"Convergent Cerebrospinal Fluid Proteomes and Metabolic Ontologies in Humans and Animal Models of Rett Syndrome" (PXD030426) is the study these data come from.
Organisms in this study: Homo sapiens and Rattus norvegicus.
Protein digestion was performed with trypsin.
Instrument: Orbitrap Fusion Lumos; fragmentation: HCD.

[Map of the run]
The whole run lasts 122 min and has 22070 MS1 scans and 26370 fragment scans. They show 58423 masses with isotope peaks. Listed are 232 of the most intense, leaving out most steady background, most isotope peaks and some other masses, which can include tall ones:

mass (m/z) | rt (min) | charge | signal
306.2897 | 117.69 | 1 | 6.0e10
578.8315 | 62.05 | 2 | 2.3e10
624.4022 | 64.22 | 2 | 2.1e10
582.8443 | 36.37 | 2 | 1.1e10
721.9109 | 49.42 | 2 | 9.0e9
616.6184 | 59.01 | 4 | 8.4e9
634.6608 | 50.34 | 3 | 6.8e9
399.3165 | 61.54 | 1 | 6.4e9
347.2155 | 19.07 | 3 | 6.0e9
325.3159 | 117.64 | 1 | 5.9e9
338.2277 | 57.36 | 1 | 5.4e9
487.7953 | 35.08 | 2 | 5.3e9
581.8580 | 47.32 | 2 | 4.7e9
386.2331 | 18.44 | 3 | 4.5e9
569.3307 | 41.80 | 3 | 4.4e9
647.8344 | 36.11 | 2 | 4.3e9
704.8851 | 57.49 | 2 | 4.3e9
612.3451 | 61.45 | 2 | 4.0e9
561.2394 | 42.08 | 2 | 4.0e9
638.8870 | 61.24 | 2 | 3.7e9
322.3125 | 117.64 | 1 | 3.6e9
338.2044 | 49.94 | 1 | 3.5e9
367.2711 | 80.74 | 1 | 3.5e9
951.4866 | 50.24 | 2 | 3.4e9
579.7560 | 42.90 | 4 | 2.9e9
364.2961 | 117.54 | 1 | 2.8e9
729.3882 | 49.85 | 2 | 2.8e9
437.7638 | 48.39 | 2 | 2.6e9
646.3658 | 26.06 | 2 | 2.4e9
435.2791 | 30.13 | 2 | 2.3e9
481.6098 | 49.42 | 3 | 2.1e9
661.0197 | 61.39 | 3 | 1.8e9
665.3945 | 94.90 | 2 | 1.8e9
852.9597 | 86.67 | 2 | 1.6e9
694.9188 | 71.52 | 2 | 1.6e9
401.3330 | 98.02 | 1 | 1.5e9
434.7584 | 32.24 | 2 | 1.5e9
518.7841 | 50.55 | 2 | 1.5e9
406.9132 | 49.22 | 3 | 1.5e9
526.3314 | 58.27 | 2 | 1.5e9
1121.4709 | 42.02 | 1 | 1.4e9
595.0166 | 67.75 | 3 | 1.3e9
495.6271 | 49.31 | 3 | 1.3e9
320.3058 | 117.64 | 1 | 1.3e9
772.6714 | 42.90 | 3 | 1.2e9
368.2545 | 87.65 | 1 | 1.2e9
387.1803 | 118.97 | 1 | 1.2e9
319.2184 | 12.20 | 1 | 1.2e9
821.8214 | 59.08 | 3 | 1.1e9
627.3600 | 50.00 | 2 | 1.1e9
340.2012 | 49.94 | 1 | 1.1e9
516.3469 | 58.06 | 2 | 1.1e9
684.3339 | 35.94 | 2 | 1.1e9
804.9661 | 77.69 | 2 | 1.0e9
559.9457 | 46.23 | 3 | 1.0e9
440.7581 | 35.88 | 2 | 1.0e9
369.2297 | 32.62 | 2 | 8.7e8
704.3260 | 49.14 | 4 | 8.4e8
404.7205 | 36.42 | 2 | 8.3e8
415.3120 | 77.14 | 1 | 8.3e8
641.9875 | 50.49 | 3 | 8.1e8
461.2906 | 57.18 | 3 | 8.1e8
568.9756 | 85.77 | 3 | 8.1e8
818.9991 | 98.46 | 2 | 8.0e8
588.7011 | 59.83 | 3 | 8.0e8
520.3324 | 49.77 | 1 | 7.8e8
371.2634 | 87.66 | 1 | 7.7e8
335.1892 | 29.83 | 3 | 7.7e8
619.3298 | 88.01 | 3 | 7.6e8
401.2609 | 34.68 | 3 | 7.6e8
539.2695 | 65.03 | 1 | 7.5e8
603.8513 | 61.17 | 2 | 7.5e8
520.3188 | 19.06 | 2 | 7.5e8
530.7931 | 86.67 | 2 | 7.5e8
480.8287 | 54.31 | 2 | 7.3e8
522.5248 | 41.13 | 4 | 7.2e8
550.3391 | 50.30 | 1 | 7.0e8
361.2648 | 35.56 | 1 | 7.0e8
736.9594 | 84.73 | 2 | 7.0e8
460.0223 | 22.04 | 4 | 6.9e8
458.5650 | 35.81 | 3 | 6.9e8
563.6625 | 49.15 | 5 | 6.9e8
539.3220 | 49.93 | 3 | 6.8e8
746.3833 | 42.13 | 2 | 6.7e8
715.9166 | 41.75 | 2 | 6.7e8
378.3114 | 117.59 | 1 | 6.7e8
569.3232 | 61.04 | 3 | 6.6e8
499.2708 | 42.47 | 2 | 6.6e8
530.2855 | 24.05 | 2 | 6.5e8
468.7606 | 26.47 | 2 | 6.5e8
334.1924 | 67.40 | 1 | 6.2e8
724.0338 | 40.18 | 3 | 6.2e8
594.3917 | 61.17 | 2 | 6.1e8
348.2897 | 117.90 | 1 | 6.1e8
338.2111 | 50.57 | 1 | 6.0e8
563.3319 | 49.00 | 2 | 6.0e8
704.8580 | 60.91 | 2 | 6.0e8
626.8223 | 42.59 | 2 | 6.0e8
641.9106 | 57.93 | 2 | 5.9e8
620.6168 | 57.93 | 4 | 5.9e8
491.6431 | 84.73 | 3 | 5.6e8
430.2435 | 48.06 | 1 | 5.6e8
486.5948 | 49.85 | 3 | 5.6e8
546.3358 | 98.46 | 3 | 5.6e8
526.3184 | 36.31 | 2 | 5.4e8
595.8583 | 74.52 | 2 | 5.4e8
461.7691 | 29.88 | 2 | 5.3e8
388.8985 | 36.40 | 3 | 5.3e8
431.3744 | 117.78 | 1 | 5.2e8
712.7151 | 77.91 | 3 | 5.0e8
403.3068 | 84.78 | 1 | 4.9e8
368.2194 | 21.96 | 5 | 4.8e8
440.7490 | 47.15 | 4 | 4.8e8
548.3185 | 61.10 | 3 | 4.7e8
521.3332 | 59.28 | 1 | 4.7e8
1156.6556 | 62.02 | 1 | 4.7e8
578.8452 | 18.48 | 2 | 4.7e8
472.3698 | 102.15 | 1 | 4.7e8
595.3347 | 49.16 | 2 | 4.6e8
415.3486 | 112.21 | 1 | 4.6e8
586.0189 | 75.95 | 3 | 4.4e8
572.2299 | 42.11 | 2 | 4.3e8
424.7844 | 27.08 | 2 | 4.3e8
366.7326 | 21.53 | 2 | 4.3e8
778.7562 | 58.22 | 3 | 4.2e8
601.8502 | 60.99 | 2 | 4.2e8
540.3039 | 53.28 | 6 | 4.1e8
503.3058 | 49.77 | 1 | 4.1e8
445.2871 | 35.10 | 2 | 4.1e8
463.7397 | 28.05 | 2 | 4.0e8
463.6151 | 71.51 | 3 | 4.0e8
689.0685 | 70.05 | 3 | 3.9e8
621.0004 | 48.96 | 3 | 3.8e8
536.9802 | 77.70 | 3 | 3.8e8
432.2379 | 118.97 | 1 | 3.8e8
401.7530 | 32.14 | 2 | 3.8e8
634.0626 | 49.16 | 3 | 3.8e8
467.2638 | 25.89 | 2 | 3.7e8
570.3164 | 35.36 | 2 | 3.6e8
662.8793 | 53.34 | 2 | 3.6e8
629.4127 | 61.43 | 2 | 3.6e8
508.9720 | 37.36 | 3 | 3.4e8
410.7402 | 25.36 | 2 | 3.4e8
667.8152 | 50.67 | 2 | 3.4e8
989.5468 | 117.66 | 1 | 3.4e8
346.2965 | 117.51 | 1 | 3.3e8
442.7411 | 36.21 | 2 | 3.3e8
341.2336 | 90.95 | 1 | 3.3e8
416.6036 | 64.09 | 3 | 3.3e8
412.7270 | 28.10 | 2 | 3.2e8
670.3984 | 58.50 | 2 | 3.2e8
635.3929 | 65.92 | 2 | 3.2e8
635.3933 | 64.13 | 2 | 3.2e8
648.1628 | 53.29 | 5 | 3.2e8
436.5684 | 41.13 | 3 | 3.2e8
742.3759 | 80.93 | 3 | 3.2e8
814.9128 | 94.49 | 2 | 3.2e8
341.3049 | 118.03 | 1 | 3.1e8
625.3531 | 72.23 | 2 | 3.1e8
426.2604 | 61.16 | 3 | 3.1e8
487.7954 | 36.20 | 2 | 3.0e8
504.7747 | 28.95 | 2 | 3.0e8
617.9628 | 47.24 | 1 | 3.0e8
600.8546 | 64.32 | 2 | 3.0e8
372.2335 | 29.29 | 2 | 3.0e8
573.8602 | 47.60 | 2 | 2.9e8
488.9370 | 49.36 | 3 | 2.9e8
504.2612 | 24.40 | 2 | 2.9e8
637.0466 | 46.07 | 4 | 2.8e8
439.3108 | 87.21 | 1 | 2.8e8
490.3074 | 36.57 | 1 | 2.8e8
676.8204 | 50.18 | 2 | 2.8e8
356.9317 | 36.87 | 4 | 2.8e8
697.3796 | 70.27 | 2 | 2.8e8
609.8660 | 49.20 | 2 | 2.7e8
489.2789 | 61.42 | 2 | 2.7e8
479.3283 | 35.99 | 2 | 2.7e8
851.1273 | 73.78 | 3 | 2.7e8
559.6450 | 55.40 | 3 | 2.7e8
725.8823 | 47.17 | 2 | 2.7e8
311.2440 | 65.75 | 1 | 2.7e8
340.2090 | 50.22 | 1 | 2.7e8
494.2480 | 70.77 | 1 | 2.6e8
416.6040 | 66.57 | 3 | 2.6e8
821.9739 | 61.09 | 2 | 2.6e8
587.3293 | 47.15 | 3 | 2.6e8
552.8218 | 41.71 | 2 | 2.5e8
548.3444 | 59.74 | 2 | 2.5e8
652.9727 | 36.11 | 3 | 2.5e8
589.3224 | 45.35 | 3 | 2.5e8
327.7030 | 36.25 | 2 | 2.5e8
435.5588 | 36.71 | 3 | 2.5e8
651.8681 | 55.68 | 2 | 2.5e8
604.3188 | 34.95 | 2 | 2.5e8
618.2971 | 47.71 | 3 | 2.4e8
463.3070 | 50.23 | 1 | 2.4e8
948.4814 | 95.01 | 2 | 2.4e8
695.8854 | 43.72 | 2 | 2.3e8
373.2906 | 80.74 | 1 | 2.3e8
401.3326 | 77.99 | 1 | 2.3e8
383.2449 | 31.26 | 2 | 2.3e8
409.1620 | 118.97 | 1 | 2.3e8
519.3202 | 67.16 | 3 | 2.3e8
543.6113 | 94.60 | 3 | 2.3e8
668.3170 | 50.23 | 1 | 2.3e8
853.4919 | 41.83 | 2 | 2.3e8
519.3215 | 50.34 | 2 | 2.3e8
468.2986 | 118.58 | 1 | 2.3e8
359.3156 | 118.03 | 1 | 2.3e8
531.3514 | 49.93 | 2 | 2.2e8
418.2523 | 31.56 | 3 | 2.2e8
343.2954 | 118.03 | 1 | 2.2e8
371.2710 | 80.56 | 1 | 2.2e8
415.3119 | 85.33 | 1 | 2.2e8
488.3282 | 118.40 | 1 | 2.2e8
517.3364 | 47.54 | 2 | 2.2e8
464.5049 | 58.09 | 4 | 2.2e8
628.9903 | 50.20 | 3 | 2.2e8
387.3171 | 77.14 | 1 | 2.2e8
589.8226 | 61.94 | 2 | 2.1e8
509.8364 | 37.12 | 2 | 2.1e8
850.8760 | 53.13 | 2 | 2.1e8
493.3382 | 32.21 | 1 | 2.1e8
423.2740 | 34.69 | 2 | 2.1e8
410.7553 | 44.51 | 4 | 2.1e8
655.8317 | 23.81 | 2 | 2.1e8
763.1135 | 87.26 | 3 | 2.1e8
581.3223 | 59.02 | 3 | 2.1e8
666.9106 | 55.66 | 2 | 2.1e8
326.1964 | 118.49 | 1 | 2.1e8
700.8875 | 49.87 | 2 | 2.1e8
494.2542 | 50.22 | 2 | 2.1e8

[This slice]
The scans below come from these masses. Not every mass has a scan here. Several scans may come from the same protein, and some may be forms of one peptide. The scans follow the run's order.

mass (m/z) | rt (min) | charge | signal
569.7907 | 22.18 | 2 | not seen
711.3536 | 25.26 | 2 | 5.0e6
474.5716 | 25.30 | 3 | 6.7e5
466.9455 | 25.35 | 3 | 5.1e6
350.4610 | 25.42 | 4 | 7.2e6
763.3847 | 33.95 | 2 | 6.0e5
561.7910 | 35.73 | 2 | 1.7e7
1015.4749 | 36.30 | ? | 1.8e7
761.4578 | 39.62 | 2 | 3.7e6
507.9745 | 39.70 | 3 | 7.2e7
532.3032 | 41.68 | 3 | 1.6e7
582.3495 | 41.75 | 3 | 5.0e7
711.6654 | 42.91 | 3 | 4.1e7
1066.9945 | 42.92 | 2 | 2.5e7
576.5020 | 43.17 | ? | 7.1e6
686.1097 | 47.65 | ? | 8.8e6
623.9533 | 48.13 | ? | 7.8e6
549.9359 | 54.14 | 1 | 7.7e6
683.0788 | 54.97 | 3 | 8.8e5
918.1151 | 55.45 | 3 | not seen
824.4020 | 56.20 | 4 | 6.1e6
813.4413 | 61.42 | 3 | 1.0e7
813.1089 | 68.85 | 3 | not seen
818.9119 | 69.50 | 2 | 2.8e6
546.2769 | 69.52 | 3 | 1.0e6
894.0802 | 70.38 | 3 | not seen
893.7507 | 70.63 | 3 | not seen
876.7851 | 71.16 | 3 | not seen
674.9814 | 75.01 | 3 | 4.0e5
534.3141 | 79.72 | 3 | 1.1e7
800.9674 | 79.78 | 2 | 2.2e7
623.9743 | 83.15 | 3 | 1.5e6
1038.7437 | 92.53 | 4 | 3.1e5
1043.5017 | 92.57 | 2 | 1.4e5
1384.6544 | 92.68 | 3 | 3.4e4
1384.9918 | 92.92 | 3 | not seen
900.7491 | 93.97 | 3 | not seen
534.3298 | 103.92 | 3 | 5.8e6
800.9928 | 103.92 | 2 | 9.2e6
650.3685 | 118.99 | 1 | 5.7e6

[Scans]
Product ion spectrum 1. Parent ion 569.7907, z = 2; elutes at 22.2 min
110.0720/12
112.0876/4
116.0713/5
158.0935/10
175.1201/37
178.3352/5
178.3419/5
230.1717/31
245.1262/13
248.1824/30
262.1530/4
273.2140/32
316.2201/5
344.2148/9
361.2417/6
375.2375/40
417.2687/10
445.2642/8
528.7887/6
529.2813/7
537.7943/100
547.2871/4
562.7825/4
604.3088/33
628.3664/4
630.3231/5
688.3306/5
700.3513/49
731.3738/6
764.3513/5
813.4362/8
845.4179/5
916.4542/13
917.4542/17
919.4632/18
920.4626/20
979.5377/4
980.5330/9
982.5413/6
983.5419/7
Best candidate: [TMT6plex]-NTM[Oxidation]GDLSR (firm, 99%)
From: Neuronal pentraxin-1 (NPTX1, Q15818, Homo sapiens)
Ion assignments: y1 175.12, y2 262.15, y3 375.24, y5 547.29, b1 344.21, b2 445.26, b5 764.35, y1-NH3 158.09, y2-NH3 245.13, y5-H2O 529.28, y6-CH4SO 630.32, y7-CH4SO 731.37, b5-CH4SO 700.35, b6-CH4SO 813.44, a1 316.22, a2 417.27, precursor-CH4SO++ 537.79, imm(R-NH3) 112.09, tag ion 230.17

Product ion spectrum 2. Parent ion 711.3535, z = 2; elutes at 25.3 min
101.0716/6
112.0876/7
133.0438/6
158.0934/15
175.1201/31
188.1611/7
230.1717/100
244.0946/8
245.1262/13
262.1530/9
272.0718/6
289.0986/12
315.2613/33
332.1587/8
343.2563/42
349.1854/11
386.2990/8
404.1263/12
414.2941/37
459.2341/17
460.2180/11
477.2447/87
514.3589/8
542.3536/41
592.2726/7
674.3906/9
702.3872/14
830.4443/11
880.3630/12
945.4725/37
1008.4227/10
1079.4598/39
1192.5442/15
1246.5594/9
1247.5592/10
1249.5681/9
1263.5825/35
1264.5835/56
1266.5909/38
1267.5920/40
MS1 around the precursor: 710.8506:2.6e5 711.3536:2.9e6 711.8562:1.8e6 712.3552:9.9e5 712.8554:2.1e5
Best candidate: [TMT6plex]-LAQC[Carbamidomethyl]QDQSSR (firm, 99%)
From: Olfactomedin-like protein 3 (OLFML3, Q9NRN5, Homo sapiens)
Ion assignments: y1 175.12, y2 262.15, y3 349.19, y4 477.24, y5 592.27, y7 880.36, y8 1008.42, y9 1079.46, b1 343.26, b2 414.29, b3 542.35, b4 702.39, b5 830.44, b6 945.47, y1-NH3 158.09, y2-NH3 245.13, y3-NH3 332.16, y4-H2O 459.23, y4-NH3 460.22, a1 315.26, a2 386.30, a3 514.36, a4 674.39, QD internal 244.09, QC[Carbamidomethyl] internal 289.10, C[Carbamidomethyl]QD internal 404.13, imm(Q) 101.07, imm(R-NH3) 112.09, imm(C(cam)) 133.04, tag ion 230.17

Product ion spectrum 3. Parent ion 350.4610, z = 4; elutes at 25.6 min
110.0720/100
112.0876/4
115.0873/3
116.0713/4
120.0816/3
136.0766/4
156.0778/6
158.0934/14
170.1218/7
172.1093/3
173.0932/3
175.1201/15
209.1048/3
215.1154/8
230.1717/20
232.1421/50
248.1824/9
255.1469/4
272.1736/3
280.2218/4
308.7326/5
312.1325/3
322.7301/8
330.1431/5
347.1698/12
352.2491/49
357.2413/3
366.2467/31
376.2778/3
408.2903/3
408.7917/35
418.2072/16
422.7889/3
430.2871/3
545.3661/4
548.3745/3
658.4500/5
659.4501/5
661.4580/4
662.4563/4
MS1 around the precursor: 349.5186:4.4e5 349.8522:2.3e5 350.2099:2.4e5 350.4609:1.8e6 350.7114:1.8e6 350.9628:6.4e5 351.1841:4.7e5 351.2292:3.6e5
Best candidate: [TMT6plex]-K[TMT6plex]GSLHAN[Deamidated]GR (firm, 99%)
From: Ceruloplasmin (CP, P00450, Homo sapiens)
Ion assignments: y1 175.12, y2 232.14, y3 347.17, y4 418.21, b2++ 322.73, b3++ 366.25, b4++ 422.79, y1-NH3 158.09, y2-NH3 215.12, y3-NH3 330.14, b3-H2O++ 357.24, HA internal 209.10, imm(H) 110.07, imm(R-NH3) 112.09, tag ion 230.17

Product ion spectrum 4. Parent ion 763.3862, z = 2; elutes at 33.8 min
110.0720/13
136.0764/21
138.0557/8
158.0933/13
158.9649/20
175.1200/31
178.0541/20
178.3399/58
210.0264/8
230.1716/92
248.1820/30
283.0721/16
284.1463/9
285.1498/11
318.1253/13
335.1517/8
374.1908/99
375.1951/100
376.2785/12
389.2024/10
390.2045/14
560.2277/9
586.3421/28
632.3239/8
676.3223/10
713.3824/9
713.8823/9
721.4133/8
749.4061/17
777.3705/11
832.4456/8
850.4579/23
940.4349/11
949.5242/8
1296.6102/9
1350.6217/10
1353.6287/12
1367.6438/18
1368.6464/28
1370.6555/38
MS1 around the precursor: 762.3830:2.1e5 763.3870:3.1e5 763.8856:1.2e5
Best candidate: [TMT6plex]-QK[Succinyl]YTVNQC[Carbamidomethyl]R (good, 90%)
From: Ceruloplasmin (CP, P00450, Homo sapiens)
Ion assignments: y1 175.12, y2 335.15, y5 676.32, y6 777.37, y7 940.43, b2 586.34, b3 749.41, b4 850.46, b5 949.52, y1-NH3 158.09, y2-NH3 318.13, y4-NH3 560.23, b4-H2O 832.45, a3 721.41, imm(Y) 136.08, tag ion 230.17

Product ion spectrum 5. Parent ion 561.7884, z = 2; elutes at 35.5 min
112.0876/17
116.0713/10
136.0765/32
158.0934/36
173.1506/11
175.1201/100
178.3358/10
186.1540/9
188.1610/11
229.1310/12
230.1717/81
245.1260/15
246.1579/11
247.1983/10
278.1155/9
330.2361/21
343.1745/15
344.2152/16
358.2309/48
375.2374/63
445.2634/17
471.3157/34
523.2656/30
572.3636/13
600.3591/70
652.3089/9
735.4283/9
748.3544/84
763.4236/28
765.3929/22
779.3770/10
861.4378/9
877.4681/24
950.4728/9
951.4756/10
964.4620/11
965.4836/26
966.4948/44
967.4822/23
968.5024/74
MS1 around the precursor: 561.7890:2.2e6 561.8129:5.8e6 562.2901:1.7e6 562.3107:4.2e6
Compared with scan 1, the neutral mass is about 16.00 Da lighter. Shared peaks include scan 1's b1, b2, y1 and y3. Shifted by that mass: that scan's b5 to 748.35.
Best candidate: [TMT6plex]-NTMGDLSR (good, 90%)
From: Neuronal pentraxin-1 (NPTX1, Q15818, Homo sapiens)
Ion assignments: y1 175.12, y3 375.24, y7 779.38, b1 344.22, b2 445.26, b5 748.35, b6 861.44, y1-NH3 158.09, y2-NH3 245.13, imm(R-NH3) 112.09, tag ion 230.17
Likely co-fragmented peptide: [TMT6plex]-QLEYNAR (2+), giving y2 246.16, b2 471.32, y4 523.27, b3 600.36, y5 652.31, b4 763.42, y6 765.39, b5 877.47

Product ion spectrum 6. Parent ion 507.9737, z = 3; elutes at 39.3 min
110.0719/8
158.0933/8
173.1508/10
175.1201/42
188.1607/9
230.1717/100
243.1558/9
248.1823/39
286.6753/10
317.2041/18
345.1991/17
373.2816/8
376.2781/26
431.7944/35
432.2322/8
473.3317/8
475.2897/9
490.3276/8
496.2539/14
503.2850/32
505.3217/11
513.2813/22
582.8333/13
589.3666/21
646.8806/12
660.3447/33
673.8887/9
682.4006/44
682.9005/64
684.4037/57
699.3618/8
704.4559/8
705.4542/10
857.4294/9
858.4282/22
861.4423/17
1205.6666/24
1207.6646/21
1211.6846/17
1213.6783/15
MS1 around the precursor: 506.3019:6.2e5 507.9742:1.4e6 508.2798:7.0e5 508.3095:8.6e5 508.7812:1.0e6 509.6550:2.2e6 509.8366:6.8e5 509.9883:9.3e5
Best candidate: [TMT6plex]-DSLDK[TMT6plex]EK[TMT6plex] (firm, 99%)
From: Ceruloplasmin (CP, P00450, Homo sapiens)
Ion assignments: y1 376.28, y2 505.32, y3++ 431.79, y6++ 589.37, b1 345.20, b2 432.23, b4 660.34, a1 317.20, tag ion 230.17

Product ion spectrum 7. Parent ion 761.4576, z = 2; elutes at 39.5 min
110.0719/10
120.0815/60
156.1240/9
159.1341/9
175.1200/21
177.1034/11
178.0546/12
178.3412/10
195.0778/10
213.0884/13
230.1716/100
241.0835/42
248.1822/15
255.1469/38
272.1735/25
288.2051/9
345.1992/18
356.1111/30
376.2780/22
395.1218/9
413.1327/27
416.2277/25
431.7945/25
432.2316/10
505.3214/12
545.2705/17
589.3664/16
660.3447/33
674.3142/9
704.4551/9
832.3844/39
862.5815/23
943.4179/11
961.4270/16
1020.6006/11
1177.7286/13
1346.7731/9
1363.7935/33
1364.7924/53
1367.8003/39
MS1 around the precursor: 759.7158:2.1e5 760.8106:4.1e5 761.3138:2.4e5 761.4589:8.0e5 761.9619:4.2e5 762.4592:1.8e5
The same neutral mass as scan 6, in a different charge state and at about the same time. Recurring here: that scan's b1, b2, b4, y1, y2 and y6++.
Best candidate: [TMT6plex]-DSLDK[TMT6plex]EK[TMT6plex] (firm, 99%)
From: Ceruloplasmin (CP, P00450, Homo sapiens)
Ion assignments: y1 376.28, y2 505.32, y3 862.58, y6 1177.73, y6++ 589.37, b1 345.20, b2 432.23, b4 660.34, tag ion 230.17

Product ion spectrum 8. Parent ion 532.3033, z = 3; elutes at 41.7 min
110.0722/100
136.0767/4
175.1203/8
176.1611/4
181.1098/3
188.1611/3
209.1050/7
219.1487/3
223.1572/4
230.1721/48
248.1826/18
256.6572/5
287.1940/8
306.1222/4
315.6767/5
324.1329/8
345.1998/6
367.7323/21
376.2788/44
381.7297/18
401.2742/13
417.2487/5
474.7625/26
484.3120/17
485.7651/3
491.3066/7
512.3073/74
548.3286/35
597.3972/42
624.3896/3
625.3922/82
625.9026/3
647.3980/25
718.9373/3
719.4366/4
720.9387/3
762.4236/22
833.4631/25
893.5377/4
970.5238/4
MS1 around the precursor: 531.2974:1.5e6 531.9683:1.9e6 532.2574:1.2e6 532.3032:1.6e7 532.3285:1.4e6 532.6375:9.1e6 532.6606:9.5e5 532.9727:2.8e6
Best candidate: [TMT6plex]-GPQLHADVGDK[TMT6plex] (firm, 99%)
From: Ceruloplasmin (CP, P00450, Homo sapiens)
Ion assignments: y1 376.28, y2 491.31, y3 548.33, y4 647.40, y5 762.42, y6 833.46, y7 970.52, y7++ 485.77, b1 287.19, b3 512.31, b4 625.39, b5++ 381.73, b6++ 417.25, b7++ 474.76, a3 484.31, a4 597.40, HA-CO internal 181.11, HA internal 209.11, HAD internal 324.13, imm(H) 110.07, tag ion 230.17

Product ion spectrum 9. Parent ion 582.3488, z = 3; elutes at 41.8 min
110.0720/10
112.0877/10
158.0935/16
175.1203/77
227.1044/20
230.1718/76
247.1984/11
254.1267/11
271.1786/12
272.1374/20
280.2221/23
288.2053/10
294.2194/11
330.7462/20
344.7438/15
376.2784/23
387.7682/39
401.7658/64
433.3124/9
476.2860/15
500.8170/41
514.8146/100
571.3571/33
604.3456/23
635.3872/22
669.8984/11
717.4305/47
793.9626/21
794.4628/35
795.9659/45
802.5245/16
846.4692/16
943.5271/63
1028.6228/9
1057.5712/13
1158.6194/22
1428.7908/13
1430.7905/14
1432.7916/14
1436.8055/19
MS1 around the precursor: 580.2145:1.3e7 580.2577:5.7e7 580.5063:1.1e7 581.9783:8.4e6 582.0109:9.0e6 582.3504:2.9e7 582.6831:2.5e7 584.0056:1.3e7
Best candidate: [TMT6plex]-K[TMT6plex]TNPEIQSTLR (firm, 99%)
From: Caspase-14 (CASP14, P31944, Homo sapiens)
Ion assignments: y1 175.12, y2 288.21, y4 476.29, y5 604.35, y6 717.43, y7 846.47, y8 943.53, y9 1057.57, y10 1158.62, b1++ 294.22, b2++ 344.74, b3 802.52, b3++ 401.77, b5 1028.62, b5++ 514.81, b6++ 571.36, b7++ 635.39, y1-NH3 158.09, y2-NH3 271.18, b8-H2O++ 669.90, PE internal 227.10, imm(R-NH3) 112.09, tag ion 230.17

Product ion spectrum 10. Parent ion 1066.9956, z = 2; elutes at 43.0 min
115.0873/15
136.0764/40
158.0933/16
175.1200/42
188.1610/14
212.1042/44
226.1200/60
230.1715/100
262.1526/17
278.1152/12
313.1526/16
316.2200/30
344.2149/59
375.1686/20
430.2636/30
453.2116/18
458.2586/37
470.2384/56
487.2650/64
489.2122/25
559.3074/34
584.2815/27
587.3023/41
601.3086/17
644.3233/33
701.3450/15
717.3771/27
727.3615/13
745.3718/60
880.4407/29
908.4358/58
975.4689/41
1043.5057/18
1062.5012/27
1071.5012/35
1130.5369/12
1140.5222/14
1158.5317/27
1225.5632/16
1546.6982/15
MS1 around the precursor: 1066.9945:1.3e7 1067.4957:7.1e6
Best candidate: [TMT6plex]-NNEGTYYSPNYNPQSR (firm, 99%)
From: Ceruloplasmin (CP, P00450, Homo sapiens)
Ion assignments: y1 175.12, y2 262.15, y4 487.27, y5 601.31, y8 975.47, y9 1062.50, y10 1225.56, y13 1546.70, b1 344.21, b2 458.26, b3 587.30, b4 644.32, b5 745.37, b6 908.44, b7 1071.50, b8 1158.53, y1-NH3 158.09, y4-NH3 470.24, y5-NH3 584.28, b5-H2O 727.36, b8-H2O 1140.52, a1 316.22, a2 430.26, a3 559.31, a5 717.38, a6 880.44, a7 1043.51, a8 1130.54, PN internal 212.10, PQ internal 226.12, NY internal 278.12, PQS internal 313.15, PNY internal 375.17, PNYN internal 489.21, imm(Y) 136.08, tag ion 230.17

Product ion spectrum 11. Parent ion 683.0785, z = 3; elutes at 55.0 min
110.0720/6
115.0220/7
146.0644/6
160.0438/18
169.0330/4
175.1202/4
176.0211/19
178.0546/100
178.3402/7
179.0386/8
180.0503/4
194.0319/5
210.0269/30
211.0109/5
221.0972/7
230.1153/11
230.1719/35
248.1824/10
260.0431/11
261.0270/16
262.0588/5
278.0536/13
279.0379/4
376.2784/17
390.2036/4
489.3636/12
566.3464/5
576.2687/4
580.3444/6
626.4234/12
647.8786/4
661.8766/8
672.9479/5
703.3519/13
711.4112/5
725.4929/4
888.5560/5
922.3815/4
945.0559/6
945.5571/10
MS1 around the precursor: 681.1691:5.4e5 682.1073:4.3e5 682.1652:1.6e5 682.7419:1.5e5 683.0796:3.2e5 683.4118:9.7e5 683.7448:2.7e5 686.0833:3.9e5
Best candidate: [TMT6plex]-AETGDK[TMT6plex]VYVHLK[TMT6plex] (firm, 99%)
From: Ceruloplasmin (CP, P00450, Homo sapiens)
Ion assignments: y1 376.28, y2 489.36, y3 626.42, y4 725.49, y5 888.56, y7++ 672.95, b5 703.35, b7++ 580.34, b8++ 661.88, b9++ 711.41, imm(H) 110.07, tag ion 230.17

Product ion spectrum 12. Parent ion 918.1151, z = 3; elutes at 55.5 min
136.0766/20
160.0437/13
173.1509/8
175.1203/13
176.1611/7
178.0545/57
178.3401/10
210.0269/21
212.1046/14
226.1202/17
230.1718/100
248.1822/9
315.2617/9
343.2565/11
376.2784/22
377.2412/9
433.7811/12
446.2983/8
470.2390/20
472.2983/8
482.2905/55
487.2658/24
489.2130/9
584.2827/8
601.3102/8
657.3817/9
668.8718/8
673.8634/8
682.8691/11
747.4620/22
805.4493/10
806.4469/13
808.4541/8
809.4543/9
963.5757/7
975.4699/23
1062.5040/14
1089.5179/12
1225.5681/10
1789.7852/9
Compared with scan 10, this peptide measures about 619.35 Da heavier. Shared peaks include that scan's y1, y4, y5, y8, y9 and y10. Moved by the same mass: scan 10's b1 to 963.58 (b4 here).
Best candidate: [TMT6plex]-FNK[TMT6plex]N[Deamidated]NEGTYYSPNYNPQSR (good, 95%)
From: Ceruloplasmin (CP, P00450, Homo sapiens)
Ion assignments: y1 175.12, y4 487.27, y5 601.31, y8 975.47, y9 1062.50, y10 1225.57, y15 1789.79, b1 377.24, b4 963.58, b4++ 482.29, b8++ 682.87, y4-NH3 470.24, y5-NH3 584.28, b8-H2O++ 673.86, PNYN internal 489.21, imm(Y) 136.08, tag ion 230.17

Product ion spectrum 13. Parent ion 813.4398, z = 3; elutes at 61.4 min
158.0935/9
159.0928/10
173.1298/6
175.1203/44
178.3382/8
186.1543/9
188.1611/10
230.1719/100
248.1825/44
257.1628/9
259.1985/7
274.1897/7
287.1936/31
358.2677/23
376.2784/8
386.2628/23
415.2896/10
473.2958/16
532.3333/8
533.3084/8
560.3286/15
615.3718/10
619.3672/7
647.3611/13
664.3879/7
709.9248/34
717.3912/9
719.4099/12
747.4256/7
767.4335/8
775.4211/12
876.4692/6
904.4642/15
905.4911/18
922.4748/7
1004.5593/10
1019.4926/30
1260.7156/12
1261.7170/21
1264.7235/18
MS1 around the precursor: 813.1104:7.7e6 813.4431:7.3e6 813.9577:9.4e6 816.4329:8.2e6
Best candidate: [TMT6plex]-GVSSSQEN[Deamidated]GK[TMT6plex]VWSVASTVR selected as M+1 (good, 90%)
From: Cell adhesion molecule 4 (CADM4, Q8NFZ8, Homo sapiens)
Ion assignments: y1 175.12, y2 274.19, y5 533.31, y7 719.41, y8 905.49, y9 1004.56, y11++ 709.92, y12++ 767.43, b1 287.19, b2 386.26, b3 473.30, b4 560.33, b5 647.36, b6 775.42, b7 904.46, b8 1019.49, b10++ 717.39, y1-NH3 158.09, y2-NH3 257.16, a1 259.20, a2 358.27, a4 532.33, a5 619.37, a6 747.43, a7 876.47, GK[TMT6plex] internal 415.29, imm(W) 159.09, tag ion 230.17

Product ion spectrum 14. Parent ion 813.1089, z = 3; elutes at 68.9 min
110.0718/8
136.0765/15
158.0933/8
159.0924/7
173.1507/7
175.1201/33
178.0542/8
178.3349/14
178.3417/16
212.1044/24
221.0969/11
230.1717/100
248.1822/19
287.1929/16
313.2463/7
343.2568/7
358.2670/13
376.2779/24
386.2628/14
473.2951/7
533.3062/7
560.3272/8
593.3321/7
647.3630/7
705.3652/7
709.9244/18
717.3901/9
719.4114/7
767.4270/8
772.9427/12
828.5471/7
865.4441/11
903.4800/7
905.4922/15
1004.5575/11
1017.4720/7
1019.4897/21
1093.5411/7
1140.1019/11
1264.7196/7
Best candidate: [TMT6plex]-GVSSSQEN[Deamidated]GK[TMT6plex]VWSVASTVR (firm, 99%)
From: Cell adhesion molecule 4 (CADM4, Q8NFZ8, Homo sapiens)
Ion assignments: y1 175.12, y5 533.31, y7 719.41, y8 905.49, y9 1004.56, y11++ 709.92, b1 287.19, b2 386.26, b3 473.30, b4 560.33, b5 647.36, b8 1019.49, b10++ 717.39, b13++ 903.48, y1-NH3 158.09, a2 358.27, imm(W) 159.09, tag ion 230.17

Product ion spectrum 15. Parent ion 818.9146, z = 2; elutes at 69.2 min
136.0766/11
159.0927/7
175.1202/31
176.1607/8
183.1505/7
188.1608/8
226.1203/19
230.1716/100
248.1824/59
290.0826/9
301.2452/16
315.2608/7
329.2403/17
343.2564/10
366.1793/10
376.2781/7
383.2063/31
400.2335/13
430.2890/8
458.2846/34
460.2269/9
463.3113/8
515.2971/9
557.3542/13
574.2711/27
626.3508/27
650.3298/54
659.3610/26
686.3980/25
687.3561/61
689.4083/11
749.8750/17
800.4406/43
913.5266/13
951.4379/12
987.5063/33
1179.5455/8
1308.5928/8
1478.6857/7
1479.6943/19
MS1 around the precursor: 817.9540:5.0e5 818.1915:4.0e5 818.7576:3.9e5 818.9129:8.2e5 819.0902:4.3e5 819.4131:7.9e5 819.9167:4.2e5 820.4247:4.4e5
Best candidate: [TMT6plex]-VEVEWDYSPQR (firm, 99%)
From: Ceruloplasmin (CP, P00450, Homo sapiens)
Ion assignments: y1 175.12, y3 400.23, y5 650.33, y7 951.44, y9 1179.55, y10 1308.59, b1 329.24, b2 458.28, b3 557.35, b4 686.40, b6 987.51, y3-NH3 383.21, a1 301.25, a2 430.29, imm(Y) 136.08, imm(W) 159.09, tag ion 230.17

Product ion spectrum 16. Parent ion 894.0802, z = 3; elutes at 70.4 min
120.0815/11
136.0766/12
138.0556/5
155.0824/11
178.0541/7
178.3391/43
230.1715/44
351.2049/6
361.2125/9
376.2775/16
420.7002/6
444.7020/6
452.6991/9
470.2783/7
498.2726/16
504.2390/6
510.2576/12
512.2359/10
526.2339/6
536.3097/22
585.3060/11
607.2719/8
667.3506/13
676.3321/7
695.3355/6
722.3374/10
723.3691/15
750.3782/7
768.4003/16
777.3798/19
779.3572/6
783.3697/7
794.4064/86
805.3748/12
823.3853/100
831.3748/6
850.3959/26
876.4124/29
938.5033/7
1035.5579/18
Best candidate: [TMT6plex]-MHSM[Oxidation]N[Deamidated]GFMYGNQPGLTMC[Carbamidomethyl]K[TMT6plex] selected as M+1 (good, 90%)
From: Ceruloplasmin (CP, P00450, Homo sapiens)
Ion assignments: y1 376.28, y2 536.31, y3 667.35, y4 768.40, y6 938.50, y7 1035.56, b1 361.21, b2 498.27, b3 585.31, b6++ 452.70, b7++ 526.23, b5-CH4SO 783.37, a2 470.28, imm(F) 120.08, imm(Y) 136.08, tag ion 230.17

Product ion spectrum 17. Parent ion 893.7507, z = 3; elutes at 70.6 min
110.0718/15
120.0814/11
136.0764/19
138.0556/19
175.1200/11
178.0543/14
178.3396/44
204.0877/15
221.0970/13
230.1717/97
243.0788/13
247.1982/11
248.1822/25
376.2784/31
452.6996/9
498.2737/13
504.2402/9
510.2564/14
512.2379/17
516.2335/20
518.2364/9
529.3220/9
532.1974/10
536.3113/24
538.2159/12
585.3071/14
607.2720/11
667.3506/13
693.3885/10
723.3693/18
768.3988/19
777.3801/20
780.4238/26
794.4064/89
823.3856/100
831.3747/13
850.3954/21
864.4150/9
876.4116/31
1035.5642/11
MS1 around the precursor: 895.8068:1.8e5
Best candidate: [TMT6plex]-MHSMN[Deamidated]GFM[Oxidation]YGNQPGLTMC[Carbamidomethyl]K[TMT6plex] (good, 85%) or [TMT6plex]-MHSMN[Deamidated]GFMYGNQP[Oxidation]GLTMC[Carbamidomethyl]K[TMT6plex] (speculative, 10%)
The peaks do not settle the modification site.
From: Ceruloplasmin (CP, P00450, Homo sapiens)
Ion assignments (best match): y1 376.28, y2 536.31, y3 667.35, y4 768.40, y7 1035.56, b2 498.27, b3 585.31, b5 831.37, b7++ 518.24, imm(H) 110.07, imm(F) 120.08, imm(Y) 136.08, tag ion 230.17

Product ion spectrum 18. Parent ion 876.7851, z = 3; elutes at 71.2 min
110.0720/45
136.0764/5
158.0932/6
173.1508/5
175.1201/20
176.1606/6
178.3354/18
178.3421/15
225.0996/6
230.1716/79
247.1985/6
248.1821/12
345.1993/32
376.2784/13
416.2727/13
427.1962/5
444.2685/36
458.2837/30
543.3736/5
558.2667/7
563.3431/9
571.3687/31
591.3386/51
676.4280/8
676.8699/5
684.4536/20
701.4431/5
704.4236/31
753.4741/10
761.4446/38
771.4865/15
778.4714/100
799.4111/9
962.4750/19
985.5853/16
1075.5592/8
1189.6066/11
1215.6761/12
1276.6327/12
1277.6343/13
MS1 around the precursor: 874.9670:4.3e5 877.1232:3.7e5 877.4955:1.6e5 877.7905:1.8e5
Best candidate: [TMT6plex]-K[Succinyl]LISVDTEHSNIYLQNGPDR (good, 90%)
From: Ceruloplasmin (CP, P00450, Homo sapiens)
Ion assignments: y1 175.12, y5 558.27, y7 799.41, y8 962.48, y9 1075.56, y10 1189.61, y11 1276.63, b1 458.28, b2 571.37, b3 684.45, b4 771.49, b6 985.59, b8 1215.68, b9++ 676.87, y1-NH3 158.09, y4-NH3 427.20, b4-H2O 753.47, a2 543.37, imm(H) 110.07, imm(Y) 136.08, tag ion 230.17, y11 isotope 1277.63

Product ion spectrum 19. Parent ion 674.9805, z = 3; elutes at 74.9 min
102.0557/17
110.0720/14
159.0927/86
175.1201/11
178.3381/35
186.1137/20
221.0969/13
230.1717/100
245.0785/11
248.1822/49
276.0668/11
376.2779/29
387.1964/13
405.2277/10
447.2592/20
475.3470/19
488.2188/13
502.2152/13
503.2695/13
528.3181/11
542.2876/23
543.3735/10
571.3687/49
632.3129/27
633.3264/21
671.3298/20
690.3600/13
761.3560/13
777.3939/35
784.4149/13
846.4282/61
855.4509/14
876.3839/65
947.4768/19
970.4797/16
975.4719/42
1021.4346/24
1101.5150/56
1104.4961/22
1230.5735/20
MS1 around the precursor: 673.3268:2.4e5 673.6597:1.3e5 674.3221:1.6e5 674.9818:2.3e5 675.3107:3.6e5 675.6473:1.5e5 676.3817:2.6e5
Best candidate: [TMT6plex]-EGSEEDLDALEHM[Oxidation]FR (good, 90%)
From: Caspase-14 (CASP14, P31944, Homo sapiens)
Ion assignments: y1 175.12, b3 503.27, b4 632.31, b5 761.36, b6 876.38, b8 1104.50, y3-CH4SO 405.23, y4-CH4SO 542.29, y5-CH4SO 671.33, y6-CH4SO 784.41, y7-CH4SO 855.45, y8-CH4SO 970.48, imm(E) 102.06, imm(H) 110.07, tag ion 230.17

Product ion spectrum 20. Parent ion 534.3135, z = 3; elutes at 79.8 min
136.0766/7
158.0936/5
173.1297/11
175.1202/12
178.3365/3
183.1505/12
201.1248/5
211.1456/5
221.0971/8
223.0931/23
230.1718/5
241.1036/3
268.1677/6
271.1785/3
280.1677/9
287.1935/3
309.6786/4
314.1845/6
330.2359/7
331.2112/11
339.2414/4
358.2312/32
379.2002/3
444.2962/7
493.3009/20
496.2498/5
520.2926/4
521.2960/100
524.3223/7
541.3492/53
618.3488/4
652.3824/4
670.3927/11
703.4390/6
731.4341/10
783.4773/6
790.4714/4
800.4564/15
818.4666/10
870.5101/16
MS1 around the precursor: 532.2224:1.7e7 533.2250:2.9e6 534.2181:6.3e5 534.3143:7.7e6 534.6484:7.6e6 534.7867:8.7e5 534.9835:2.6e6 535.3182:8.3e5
Best candidate: [TMT6plex]-GAYPLSIEPIGVR (firm, 99%)
From: Ceruloplasmin (CP, P00450, Homo sapiens)
Ion assignments: y1 175.12, y3 331.21, y4 444.30, y5 541.35, y5++ 271.18, y6 670.39, y7 783.48, y8 870.51, b1 287.19, b2 358.23, b3 521.30, b4 618.35, b5 731.43, b6 818.47, y1-NH3 158.09, y3-NH3 314.18, y5-NH3 524.32, y6-H2O 652.38, b6-H2O 800.46, a2 330.24, a3 493.30, a5 703.44, a6 790.47, LS-CO internal 173.13, PL-CO internal 183.15, LS internal 201.12, PL internal 211.15, PIG internal 268.17, imm(Y) 136.08, tag ion 230.17

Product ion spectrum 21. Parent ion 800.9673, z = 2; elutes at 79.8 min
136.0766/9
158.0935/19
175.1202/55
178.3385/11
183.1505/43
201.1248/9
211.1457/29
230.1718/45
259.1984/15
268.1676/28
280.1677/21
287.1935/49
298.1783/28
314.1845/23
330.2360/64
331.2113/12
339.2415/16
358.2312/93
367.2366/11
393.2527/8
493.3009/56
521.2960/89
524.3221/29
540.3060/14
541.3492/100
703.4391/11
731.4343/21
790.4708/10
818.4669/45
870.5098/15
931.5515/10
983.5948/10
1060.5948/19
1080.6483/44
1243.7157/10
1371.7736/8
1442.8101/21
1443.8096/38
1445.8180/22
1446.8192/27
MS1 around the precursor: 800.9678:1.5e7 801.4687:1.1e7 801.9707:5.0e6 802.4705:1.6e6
Same neutral mass as scan 20, in a different charge state and at about the same time. The peaks in common include that scan's b2, b3, b5, b6, y1, y3, y5 and y8.
Best candidate: [TMT6plex]-GAYPLSIEPIGVR (firm, 99%)
From: Ceruloplasmin (CP, P00450, Homo sapiens)
Ion assignments: y1 175.12, y3 331.21, y5 541.35, y8 870.51, y9 983.59, y10 1080.65, y11 1243.72, b1 287.19, b2 358.23, b3 521.30, b5 731.43, b6 818.47, b7 931.55, b8 1060.59, y1-NH3 158.09, y3-NH3 314.18, y5-NH3 524.32, a1 259.20, a2 330.24, a3 493.30, a5 703.44, a6 790.47, PL-CO internal 183.15, LS internal 201.12, PL internal 211.15, PIG internal 268.17, PLS-H2O internal 280.17, PLS internal 298.18, PIGV internal 367.24, PLSIE internal 540.31, imm(Y) 136.08, tag ion 230.17

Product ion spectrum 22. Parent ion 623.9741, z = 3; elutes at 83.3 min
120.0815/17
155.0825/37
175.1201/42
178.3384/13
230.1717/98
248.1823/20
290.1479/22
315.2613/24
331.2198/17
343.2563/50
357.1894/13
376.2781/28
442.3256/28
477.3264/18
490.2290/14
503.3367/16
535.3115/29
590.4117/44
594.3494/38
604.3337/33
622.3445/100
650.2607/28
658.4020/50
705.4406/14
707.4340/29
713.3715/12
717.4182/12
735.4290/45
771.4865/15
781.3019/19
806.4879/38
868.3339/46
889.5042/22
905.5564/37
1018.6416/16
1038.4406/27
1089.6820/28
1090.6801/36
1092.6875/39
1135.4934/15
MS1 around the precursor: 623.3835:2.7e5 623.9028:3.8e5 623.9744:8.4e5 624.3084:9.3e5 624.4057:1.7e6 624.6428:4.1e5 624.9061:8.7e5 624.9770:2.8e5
Best candidate: [TMT6plex]-TFGSLPGLSMC[Carbamidomethyl]AEDR (firm, 99%)
From: Ceruloplasmin (CP, P00450, Homo sapiens)
Ion assignments: y1 175.12, y2 290.15, y4 490.23, y5 650.26, y6 781.30, y7 868.33, y9 1038.44, y10 1135.49, b1 331.22, b3 535.31, b4 622.34, b5 735.43, b7 889.50, b4-H2O 604.33, b5-H2O 717.42, a4 594.35, a5 707.43, imm(F) 120.08, tag ion 230.17

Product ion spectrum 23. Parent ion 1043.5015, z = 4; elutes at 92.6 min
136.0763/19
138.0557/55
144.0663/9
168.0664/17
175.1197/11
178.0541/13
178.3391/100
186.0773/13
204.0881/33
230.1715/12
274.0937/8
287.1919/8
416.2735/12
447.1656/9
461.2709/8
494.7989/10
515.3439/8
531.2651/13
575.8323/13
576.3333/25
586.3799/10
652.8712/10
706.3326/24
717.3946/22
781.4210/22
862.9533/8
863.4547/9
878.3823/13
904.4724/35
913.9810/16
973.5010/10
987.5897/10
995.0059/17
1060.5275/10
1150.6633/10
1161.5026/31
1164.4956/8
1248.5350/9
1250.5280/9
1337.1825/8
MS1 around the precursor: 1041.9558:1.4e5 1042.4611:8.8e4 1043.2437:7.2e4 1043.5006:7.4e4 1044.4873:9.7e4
Best candidate: [TMT6plex]-ADDK[TMT6plex]VYPGEQYTYM[Oxidation]LLATEEQSPGEGDGNC[Carbamidomethyl]VTR selected as M+3 (good, 85%) or none of these (speculative, 15%)
From: Ceruloplasmin (CP, P00450, Homo sapiens)
Ion assignments: y1 175.12, y6 706.33, y8 878.38, y11 1161.50, y12 1248.54, b3 531.27, b5 987.59, b6 1150.66, b6++ 575.83, b8++ 652.87, b9++ 717.39, b10++ 781.42, b11++ 862.95, b13++ 995.01, b12-H2O++ 904.47, imm(Y) 136.08, tag ion 230.17, b6++ isotope 576.33, b11++ isotope 863.45

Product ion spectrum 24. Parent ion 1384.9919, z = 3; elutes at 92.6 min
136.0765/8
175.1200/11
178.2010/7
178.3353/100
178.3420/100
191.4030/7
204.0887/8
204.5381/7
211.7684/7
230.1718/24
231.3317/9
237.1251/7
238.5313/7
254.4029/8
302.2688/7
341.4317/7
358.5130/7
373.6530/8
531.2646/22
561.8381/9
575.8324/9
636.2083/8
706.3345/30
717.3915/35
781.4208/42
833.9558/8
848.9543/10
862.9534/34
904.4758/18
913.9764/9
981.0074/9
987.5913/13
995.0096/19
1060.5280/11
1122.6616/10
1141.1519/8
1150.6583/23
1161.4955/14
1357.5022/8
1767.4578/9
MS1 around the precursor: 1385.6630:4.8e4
Best candidate: [TMT6plex]-ADDK[TMT6plex]VYPGEQYTYMLLATEEQSPGEGDGNC[Carbamidomethyl]VTR selected as M+1 (good, 90%)
From: Ceruloplasmin (CP, P00450, Homo sapiens)
Ion assignments: y1 175.12, y6 706.33, y11 1161.50, b3 531.26, b5 987.59, b6 1150.66, b6++ 575.83, b9++ 717.39, b10++ 781.42, b11++ 862.95, b13++ 995.01, b14++ 1060.53, b12-H2O++ 904.48, a6 1122.66, imm(Y) 136.08, tag ion 230.17

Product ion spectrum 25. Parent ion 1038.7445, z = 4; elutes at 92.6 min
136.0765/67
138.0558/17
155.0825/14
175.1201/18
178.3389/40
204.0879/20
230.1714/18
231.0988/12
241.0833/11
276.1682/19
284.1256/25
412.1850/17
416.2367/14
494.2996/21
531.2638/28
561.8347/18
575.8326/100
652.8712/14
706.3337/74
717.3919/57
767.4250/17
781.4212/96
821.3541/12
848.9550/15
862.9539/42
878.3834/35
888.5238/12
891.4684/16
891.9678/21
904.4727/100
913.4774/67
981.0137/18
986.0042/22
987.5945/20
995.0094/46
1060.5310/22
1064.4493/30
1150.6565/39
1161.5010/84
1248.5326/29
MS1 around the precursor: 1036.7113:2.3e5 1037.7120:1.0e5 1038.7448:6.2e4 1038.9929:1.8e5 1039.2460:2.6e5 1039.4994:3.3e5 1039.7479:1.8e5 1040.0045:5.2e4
Best candidate: [TMT6plex]-ADDK[TMT6plex]VYPGEQYTYMLLATEEQSPGEGDGNC[Carbamidomethyl]VTR (firm, 99%)
From: Ceruloplasmin (CP, P00450, Homo sapiens)
Ion assignments: y1 175.12, y2 276.17, y6 706.33, y7 821.35, y8 878.38, y10 1064.45, y11 1161.50, y12 1248.53, b2 416.24, b3 531.26, b4 888.52, b5 987.59, b5++ 494.30, b6 1150.66, b6++ 575.83, b8++ 652.87, b9++ 717.39, b10++ 781.42, b11++ 862.95, b12++ 913.48, b13++ 995.01, b14++ 1060.53, b12-H2O++ 904.47, b13-H2O++ 986.00, PG internal 155.08, TE internal 231.10, PGE internal 284.13, PGEQ internal 412.19, imm(Y) 136.08, tag ion 230.17

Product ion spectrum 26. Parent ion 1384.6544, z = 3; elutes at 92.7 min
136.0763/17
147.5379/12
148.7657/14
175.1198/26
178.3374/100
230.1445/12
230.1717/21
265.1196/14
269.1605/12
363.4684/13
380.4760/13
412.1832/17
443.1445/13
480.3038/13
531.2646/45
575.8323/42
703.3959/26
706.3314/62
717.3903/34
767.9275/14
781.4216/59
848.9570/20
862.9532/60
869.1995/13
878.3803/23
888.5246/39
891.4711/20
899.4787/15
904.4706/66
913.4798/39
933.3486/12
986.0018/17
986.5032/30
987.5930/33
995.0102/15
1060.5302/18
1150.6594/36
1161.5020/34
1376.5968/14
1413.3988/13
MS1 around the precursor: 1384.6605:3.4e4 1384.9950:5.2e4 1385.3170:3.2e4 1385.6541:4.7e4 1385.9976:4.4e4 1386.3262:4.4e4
The same neutral mass as scan 25, at another charge and at about the same time. Shared peaks include that scan's b11++, b12++, b13++, b14++, y1, y6, y8 and y11.
Best candidate: [TMT6plex]-ADDK[TMT6plex]VYPGEQYTYMLLATEEQSPGEGDGNC[Carbamidomethyl]VTR (good, 90%)
From: Ceruloplasmin (CP, P00450, Homo sapiens)
Ion assignments: y1 175.12, y6 706.33, y8 878.38, y11 1161.50, y13 1376.60, b3 531.26, b4 888.52, b5 987.59, b6 1150.66, b6++ 575.83, b9++ 717.39, b10++ 781.42, b11++ 862.95, b12++ 913.48, b13++ 995.01, b14++ 1060.53, b12-H2O++ 904.47, b13-H2O++ 986.00, b13-NH3++ 986.50, YT internal 265.12, PGEQ internal 412.18, imm(Y) 136.08, tag ion 230.17

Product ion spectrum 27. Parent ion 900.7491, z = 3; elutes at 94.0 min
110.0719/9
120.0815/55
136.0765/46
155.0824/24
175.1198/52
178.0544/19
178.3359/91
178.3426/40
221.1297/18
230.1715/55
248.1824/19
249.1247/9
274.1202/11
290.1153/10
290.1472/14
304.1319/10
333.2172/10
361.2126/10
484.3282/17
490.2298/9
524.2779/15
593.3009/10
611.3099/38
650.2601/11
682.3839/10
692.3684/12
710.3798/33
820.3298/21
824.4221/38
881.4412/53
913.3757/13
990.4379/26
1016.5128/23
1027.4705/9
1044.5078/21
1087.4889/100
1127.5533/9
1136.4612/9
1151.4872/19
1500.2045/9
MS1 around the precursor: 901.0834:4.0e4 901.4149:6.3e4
Relative to scan 22, the neutral mass is about 830.32 Da heavier. Shared peaks include scan 22's y1, y2, y4 and y5.
Best candidate: [TMT6plex]-MYSVNGYTFGSLPGLSM[Oxidation]C[Carbamidomethyl]AEDR (good, 95%)
From: Ceruloplasmin (CP, P00450, Homo sapiens)
Ion assignments: y1 175.12, y2 290.15, y4 490.23, y5 650.26, y10 1151.49, b1 361.21, b2 524.28, b3 611.31, b4 710.38, b5 824.42, b6 881.44, b7 1044.51, y7-CH4SO 820.33, y9-CH4SO 990.44, y10-CH4SO 1087.49, b3-H2O 593.30, b4-H2O 692.37, b8-H2O 1127.55, a1 333.22, a4 682.38, a7 1016.51, PG internal 155.08, TF-CO internal 221.13, TF internal 249.12, imm(F) 120.08, imm(Y) 136.08, tag ion 230.17

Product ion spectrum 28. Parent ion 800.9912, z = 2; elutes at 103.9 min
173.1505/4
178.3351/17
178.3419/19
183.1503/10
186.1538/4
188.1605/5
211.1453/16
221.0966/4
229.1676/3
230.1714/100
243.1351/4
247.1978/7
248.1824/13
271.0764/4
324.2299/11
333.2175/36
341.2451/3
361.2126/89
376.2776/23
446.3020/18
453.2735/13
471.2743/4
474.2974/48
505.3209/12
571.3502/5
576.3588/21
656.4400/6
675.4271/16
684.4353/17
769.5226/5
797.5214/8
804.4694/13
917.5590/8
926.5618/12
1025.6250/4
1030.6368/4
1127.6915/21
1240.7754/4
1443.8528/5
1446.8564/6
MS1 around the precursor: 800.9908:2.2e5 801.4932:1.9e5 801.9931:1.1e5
Best candidate: [TMT6plex]-MLPLLEVAEK[TMT6plex] (firm, 99%)
From: Olfactomedin-like protein 3 (OLFML3, Q9NRN5, Homo sapiens)
Ion assignments: y1 376.28, y2 505.32, y3 576.36, y4 675.43, y5 804.47, y6 917.56, y7 1030.64, y8 1127.69, y9 1240.78, b1 361.21, b2 474.30, b3 571.35, b4 684.44, b5 797.52, b6 926.56, b7 1025.63, a1 333.22, a2 446.30, a4 656.44, a5 769.52, LP-CO internal 183.15, LP internal 211.15, LE internal 243.14, LPL internal 324.23, PLLE internal 453.27, tag ion 230.17

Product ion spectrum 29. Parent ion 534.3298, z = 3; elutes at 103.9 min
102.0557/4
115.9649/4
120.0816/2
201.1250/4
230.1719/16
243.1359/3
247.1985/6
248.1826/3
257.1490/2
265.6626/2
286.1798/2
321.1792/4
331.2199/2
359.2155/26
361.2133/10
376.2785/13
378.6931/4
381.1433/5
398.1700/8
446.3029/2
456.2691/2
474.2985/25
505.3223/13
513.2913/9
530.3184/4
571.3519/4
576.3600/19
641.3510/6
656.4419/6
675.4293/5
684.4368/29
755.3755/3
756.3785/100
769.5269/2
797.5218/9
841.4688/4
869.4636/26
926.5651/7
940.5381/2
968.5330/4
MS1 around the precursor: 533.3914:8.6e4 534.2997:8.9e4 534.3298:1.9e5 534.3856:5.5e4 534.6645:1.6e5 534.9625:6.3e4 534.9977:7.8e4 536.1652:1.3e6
Same neutral mass as scan 28, at another charge and at about the same time. The peaks in common include that scan's b3, b4, b5, b6, y1, y2, y3 and y4.
Best candidate: [TMT6plex]-MLPLLEVAEK[TMT6plex] (firm, 99%)
From: Olfactomedin-like protein 3 (OLFML3, Q9NRN5, Homo sapiens)
Ion assignments: y1 376.28, y2 505.32, y3 576.36, y4 675.43, b1 361.21, b2 474.30, b3 571.35, b4 684.44, b5 797.52, b6 926.57, a2 446.30, a4 656.44, a5 769.53, imm(E) 102.06, tag ion 230.17

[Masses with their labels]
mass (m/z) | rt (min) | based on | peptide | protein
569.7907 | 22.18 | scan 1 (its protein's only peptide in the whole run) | [TMT6plex]-NTM[Oxidation]GDLSR | NPTX1 (rests on one peptide)
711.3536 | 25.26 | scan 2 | [TMT6plex]-LAQC[Carbamidomethyl]QDQSSR | OLFML3
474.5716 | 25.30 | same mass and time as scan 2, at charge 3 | [TMT6plex]-LAQC[Carbamidomethyl]QDQSSR | OLFML3
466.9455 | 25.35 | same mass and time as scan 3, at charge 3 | [TMT6plex]-K[TMT6plex]GSLHAN[Deamidated]GR | CP
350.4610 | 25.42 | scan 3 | [TMT6plex]-K[TMT6plex]GSLHAN[Deamidated]GR | CP
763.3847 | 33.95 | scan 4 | [TMT6plex]-QK[Succinyl]YTVNQC[Carbamidomethyl]R | CP
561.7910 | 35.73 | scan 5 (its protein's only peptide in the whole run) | [TMT6plex]-NTMGDLSR | NPTX1 (rests on one peptide)
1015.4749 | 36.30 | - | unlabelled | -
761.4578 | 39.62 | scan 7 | [TMT6plex]-DSLDK[TMT6plex]EK[TMT6plex] | CP
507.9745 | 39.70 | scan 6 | [TMT6plex]-DSLDK[TMT6plex]EK[TMT6plex] | CP
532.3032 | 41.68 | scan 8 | [TMT6plex]-GPQLHADVGDK[TMT6plex] | CP
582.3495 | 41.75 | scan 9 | [TMT6plex]-K[TMT6plex]TNPEIQSTLR | CASP14
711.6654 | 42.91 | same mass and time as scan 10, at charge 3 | [TMT6plex]-NNEGTYYSPNYNPQSR | CP
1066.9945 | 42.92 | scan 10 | [TMT6plex]-NNEGTYYSPNYNPQSR | CP
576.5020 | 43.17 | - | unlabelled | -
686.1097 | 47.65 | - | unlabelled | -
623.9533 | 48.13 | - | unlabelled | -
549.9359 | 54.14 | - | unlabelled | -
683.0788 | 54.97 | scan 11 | [TMT6plex]-AETGDK[TMT6plex]VYVHLK[TMT6plex] | CP
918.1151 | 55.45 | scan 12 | [TMT6plex]-FNK[TMT6plex]N[Deamidated]NEGTYYSPNYNPQSR | CP
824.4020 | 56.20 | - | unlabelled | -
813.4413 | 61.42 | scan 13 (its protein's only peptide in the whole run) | [TMT6plex]-GVSSSQEN[Deamidated]GK[TMT6plex]VWSVASTVR selected as M+1 | CADM4 (rests on one peptide)
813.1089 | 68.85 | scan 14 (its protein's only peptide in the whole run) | [TMT6plex]-GVSSSQEN[Deamidated]GK[TMT6plex]VWSVASTVR | CADM4 (rests on one peptide)
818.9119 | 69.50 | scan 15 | [TMT6plex]-VEVEWDYSPQR | CP
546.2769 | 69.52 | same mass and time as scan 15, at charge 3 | [TMT6plex]-VEVEWDYSPQR | CP
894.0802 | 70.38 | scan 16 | [TMT6plex]-MHSM[Oxidation]N[Deamidated]GFMYGNQPGLTMC[Carbamidomethyl]K[TMT6plex] selected as M+1 | CP
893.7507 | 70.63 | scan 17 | [TMT6plex]-MHSMN[Deamidated]GFM[Oxidation]YGNQPGLTMC[Carbamidomethyl]K[TMT6plex] (site uncertain) | CP
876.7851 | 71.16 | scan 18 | [TMT6plex]-K[Succinyl]LISVDTEHSNIYLQNGPDR | CP
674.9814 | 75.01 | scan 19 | [TMT6plex]-EGSEEDLDALEHM[Oxidation]FR | CASP14
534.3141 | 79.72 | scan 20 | [TMT6plex]-GAYPLSIEPIGVR | CP
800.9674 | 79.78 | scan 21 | [TMT6plex]-GAYPLSIEPIGVR | CP
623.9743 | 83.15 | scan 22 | [TMT6plex]-TFGSLPGLSMC[Carbamidomethyl]AEDR | CP
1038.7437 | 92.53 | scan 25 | [TMT6plex]-ADDK[TMT6plex]VYPGEQYTYMLLATEEQSPGEGDGNC[Carbamidomethyl]VTR | CP
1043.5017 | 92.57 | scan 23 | [TMT6plex]-ADDK[TMT6plex]VYPGEQYTYM[Oxidation]LLATEEQSPGEGDGNC[Carbamidomethyl]VTR selected as M+3 | CP
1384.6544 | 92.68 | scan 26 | [TMT6plex]-ADDK[TMT6plex]VYPGEQYTYMLLATEEQSPGEGDGNC[Carbamidomethyl]VTR | CP
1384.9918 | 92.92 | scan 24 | [TMT6plex]-ADDK[TMT6plex]VYPGEQYTYMLLATEEQSPGEGDGNC[Carbamidomethyl]VTR selected as M+1 | CP
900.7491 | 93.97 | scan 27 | [TMT6plex]-MYSVNGYTFGSLPGLSM[Oxidation]C[Carbamidomethyl]AEDR | CP
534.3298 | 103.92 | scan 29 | [TMT6plex]-MLPLLEVAEK[TMT6plex] | OLFML3
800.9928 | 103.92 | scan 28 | [TMT6plex]-MLPLLEVAEK[TMT6plex] | OLFML3
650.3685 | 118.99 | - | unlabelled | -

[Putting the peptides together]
- Scans 2, 28 and 29: 2 peptides of Olfactomedin-like protein 3 (OLFML3, Q9NRN5, Homo sapiens). These scans cover residues 41-50 and 62-71 of its 406 residues.
- Scans 3, 4, 6, 7, 8, 10, 11, 12, 15, 16, 17, 18, 20, 21, 22, 23, 24, 25, 26 and 27: 14 peptides of Ceruloplasmin (CP, P00450, Homo sapiens). These scans cover residues 43-62, 99-110, 145-177, 203-209, 259-280, 469-500, 562-570, 620-638, 711-719, 739-749 and 809-819 of its 1065 residues.
- Scans 9 and 19: 2 peptides of Caspase-14 (CASP14, P31944, Homo sapiens). These scans cover residues 30-44 and 226-236 of its 242 residues.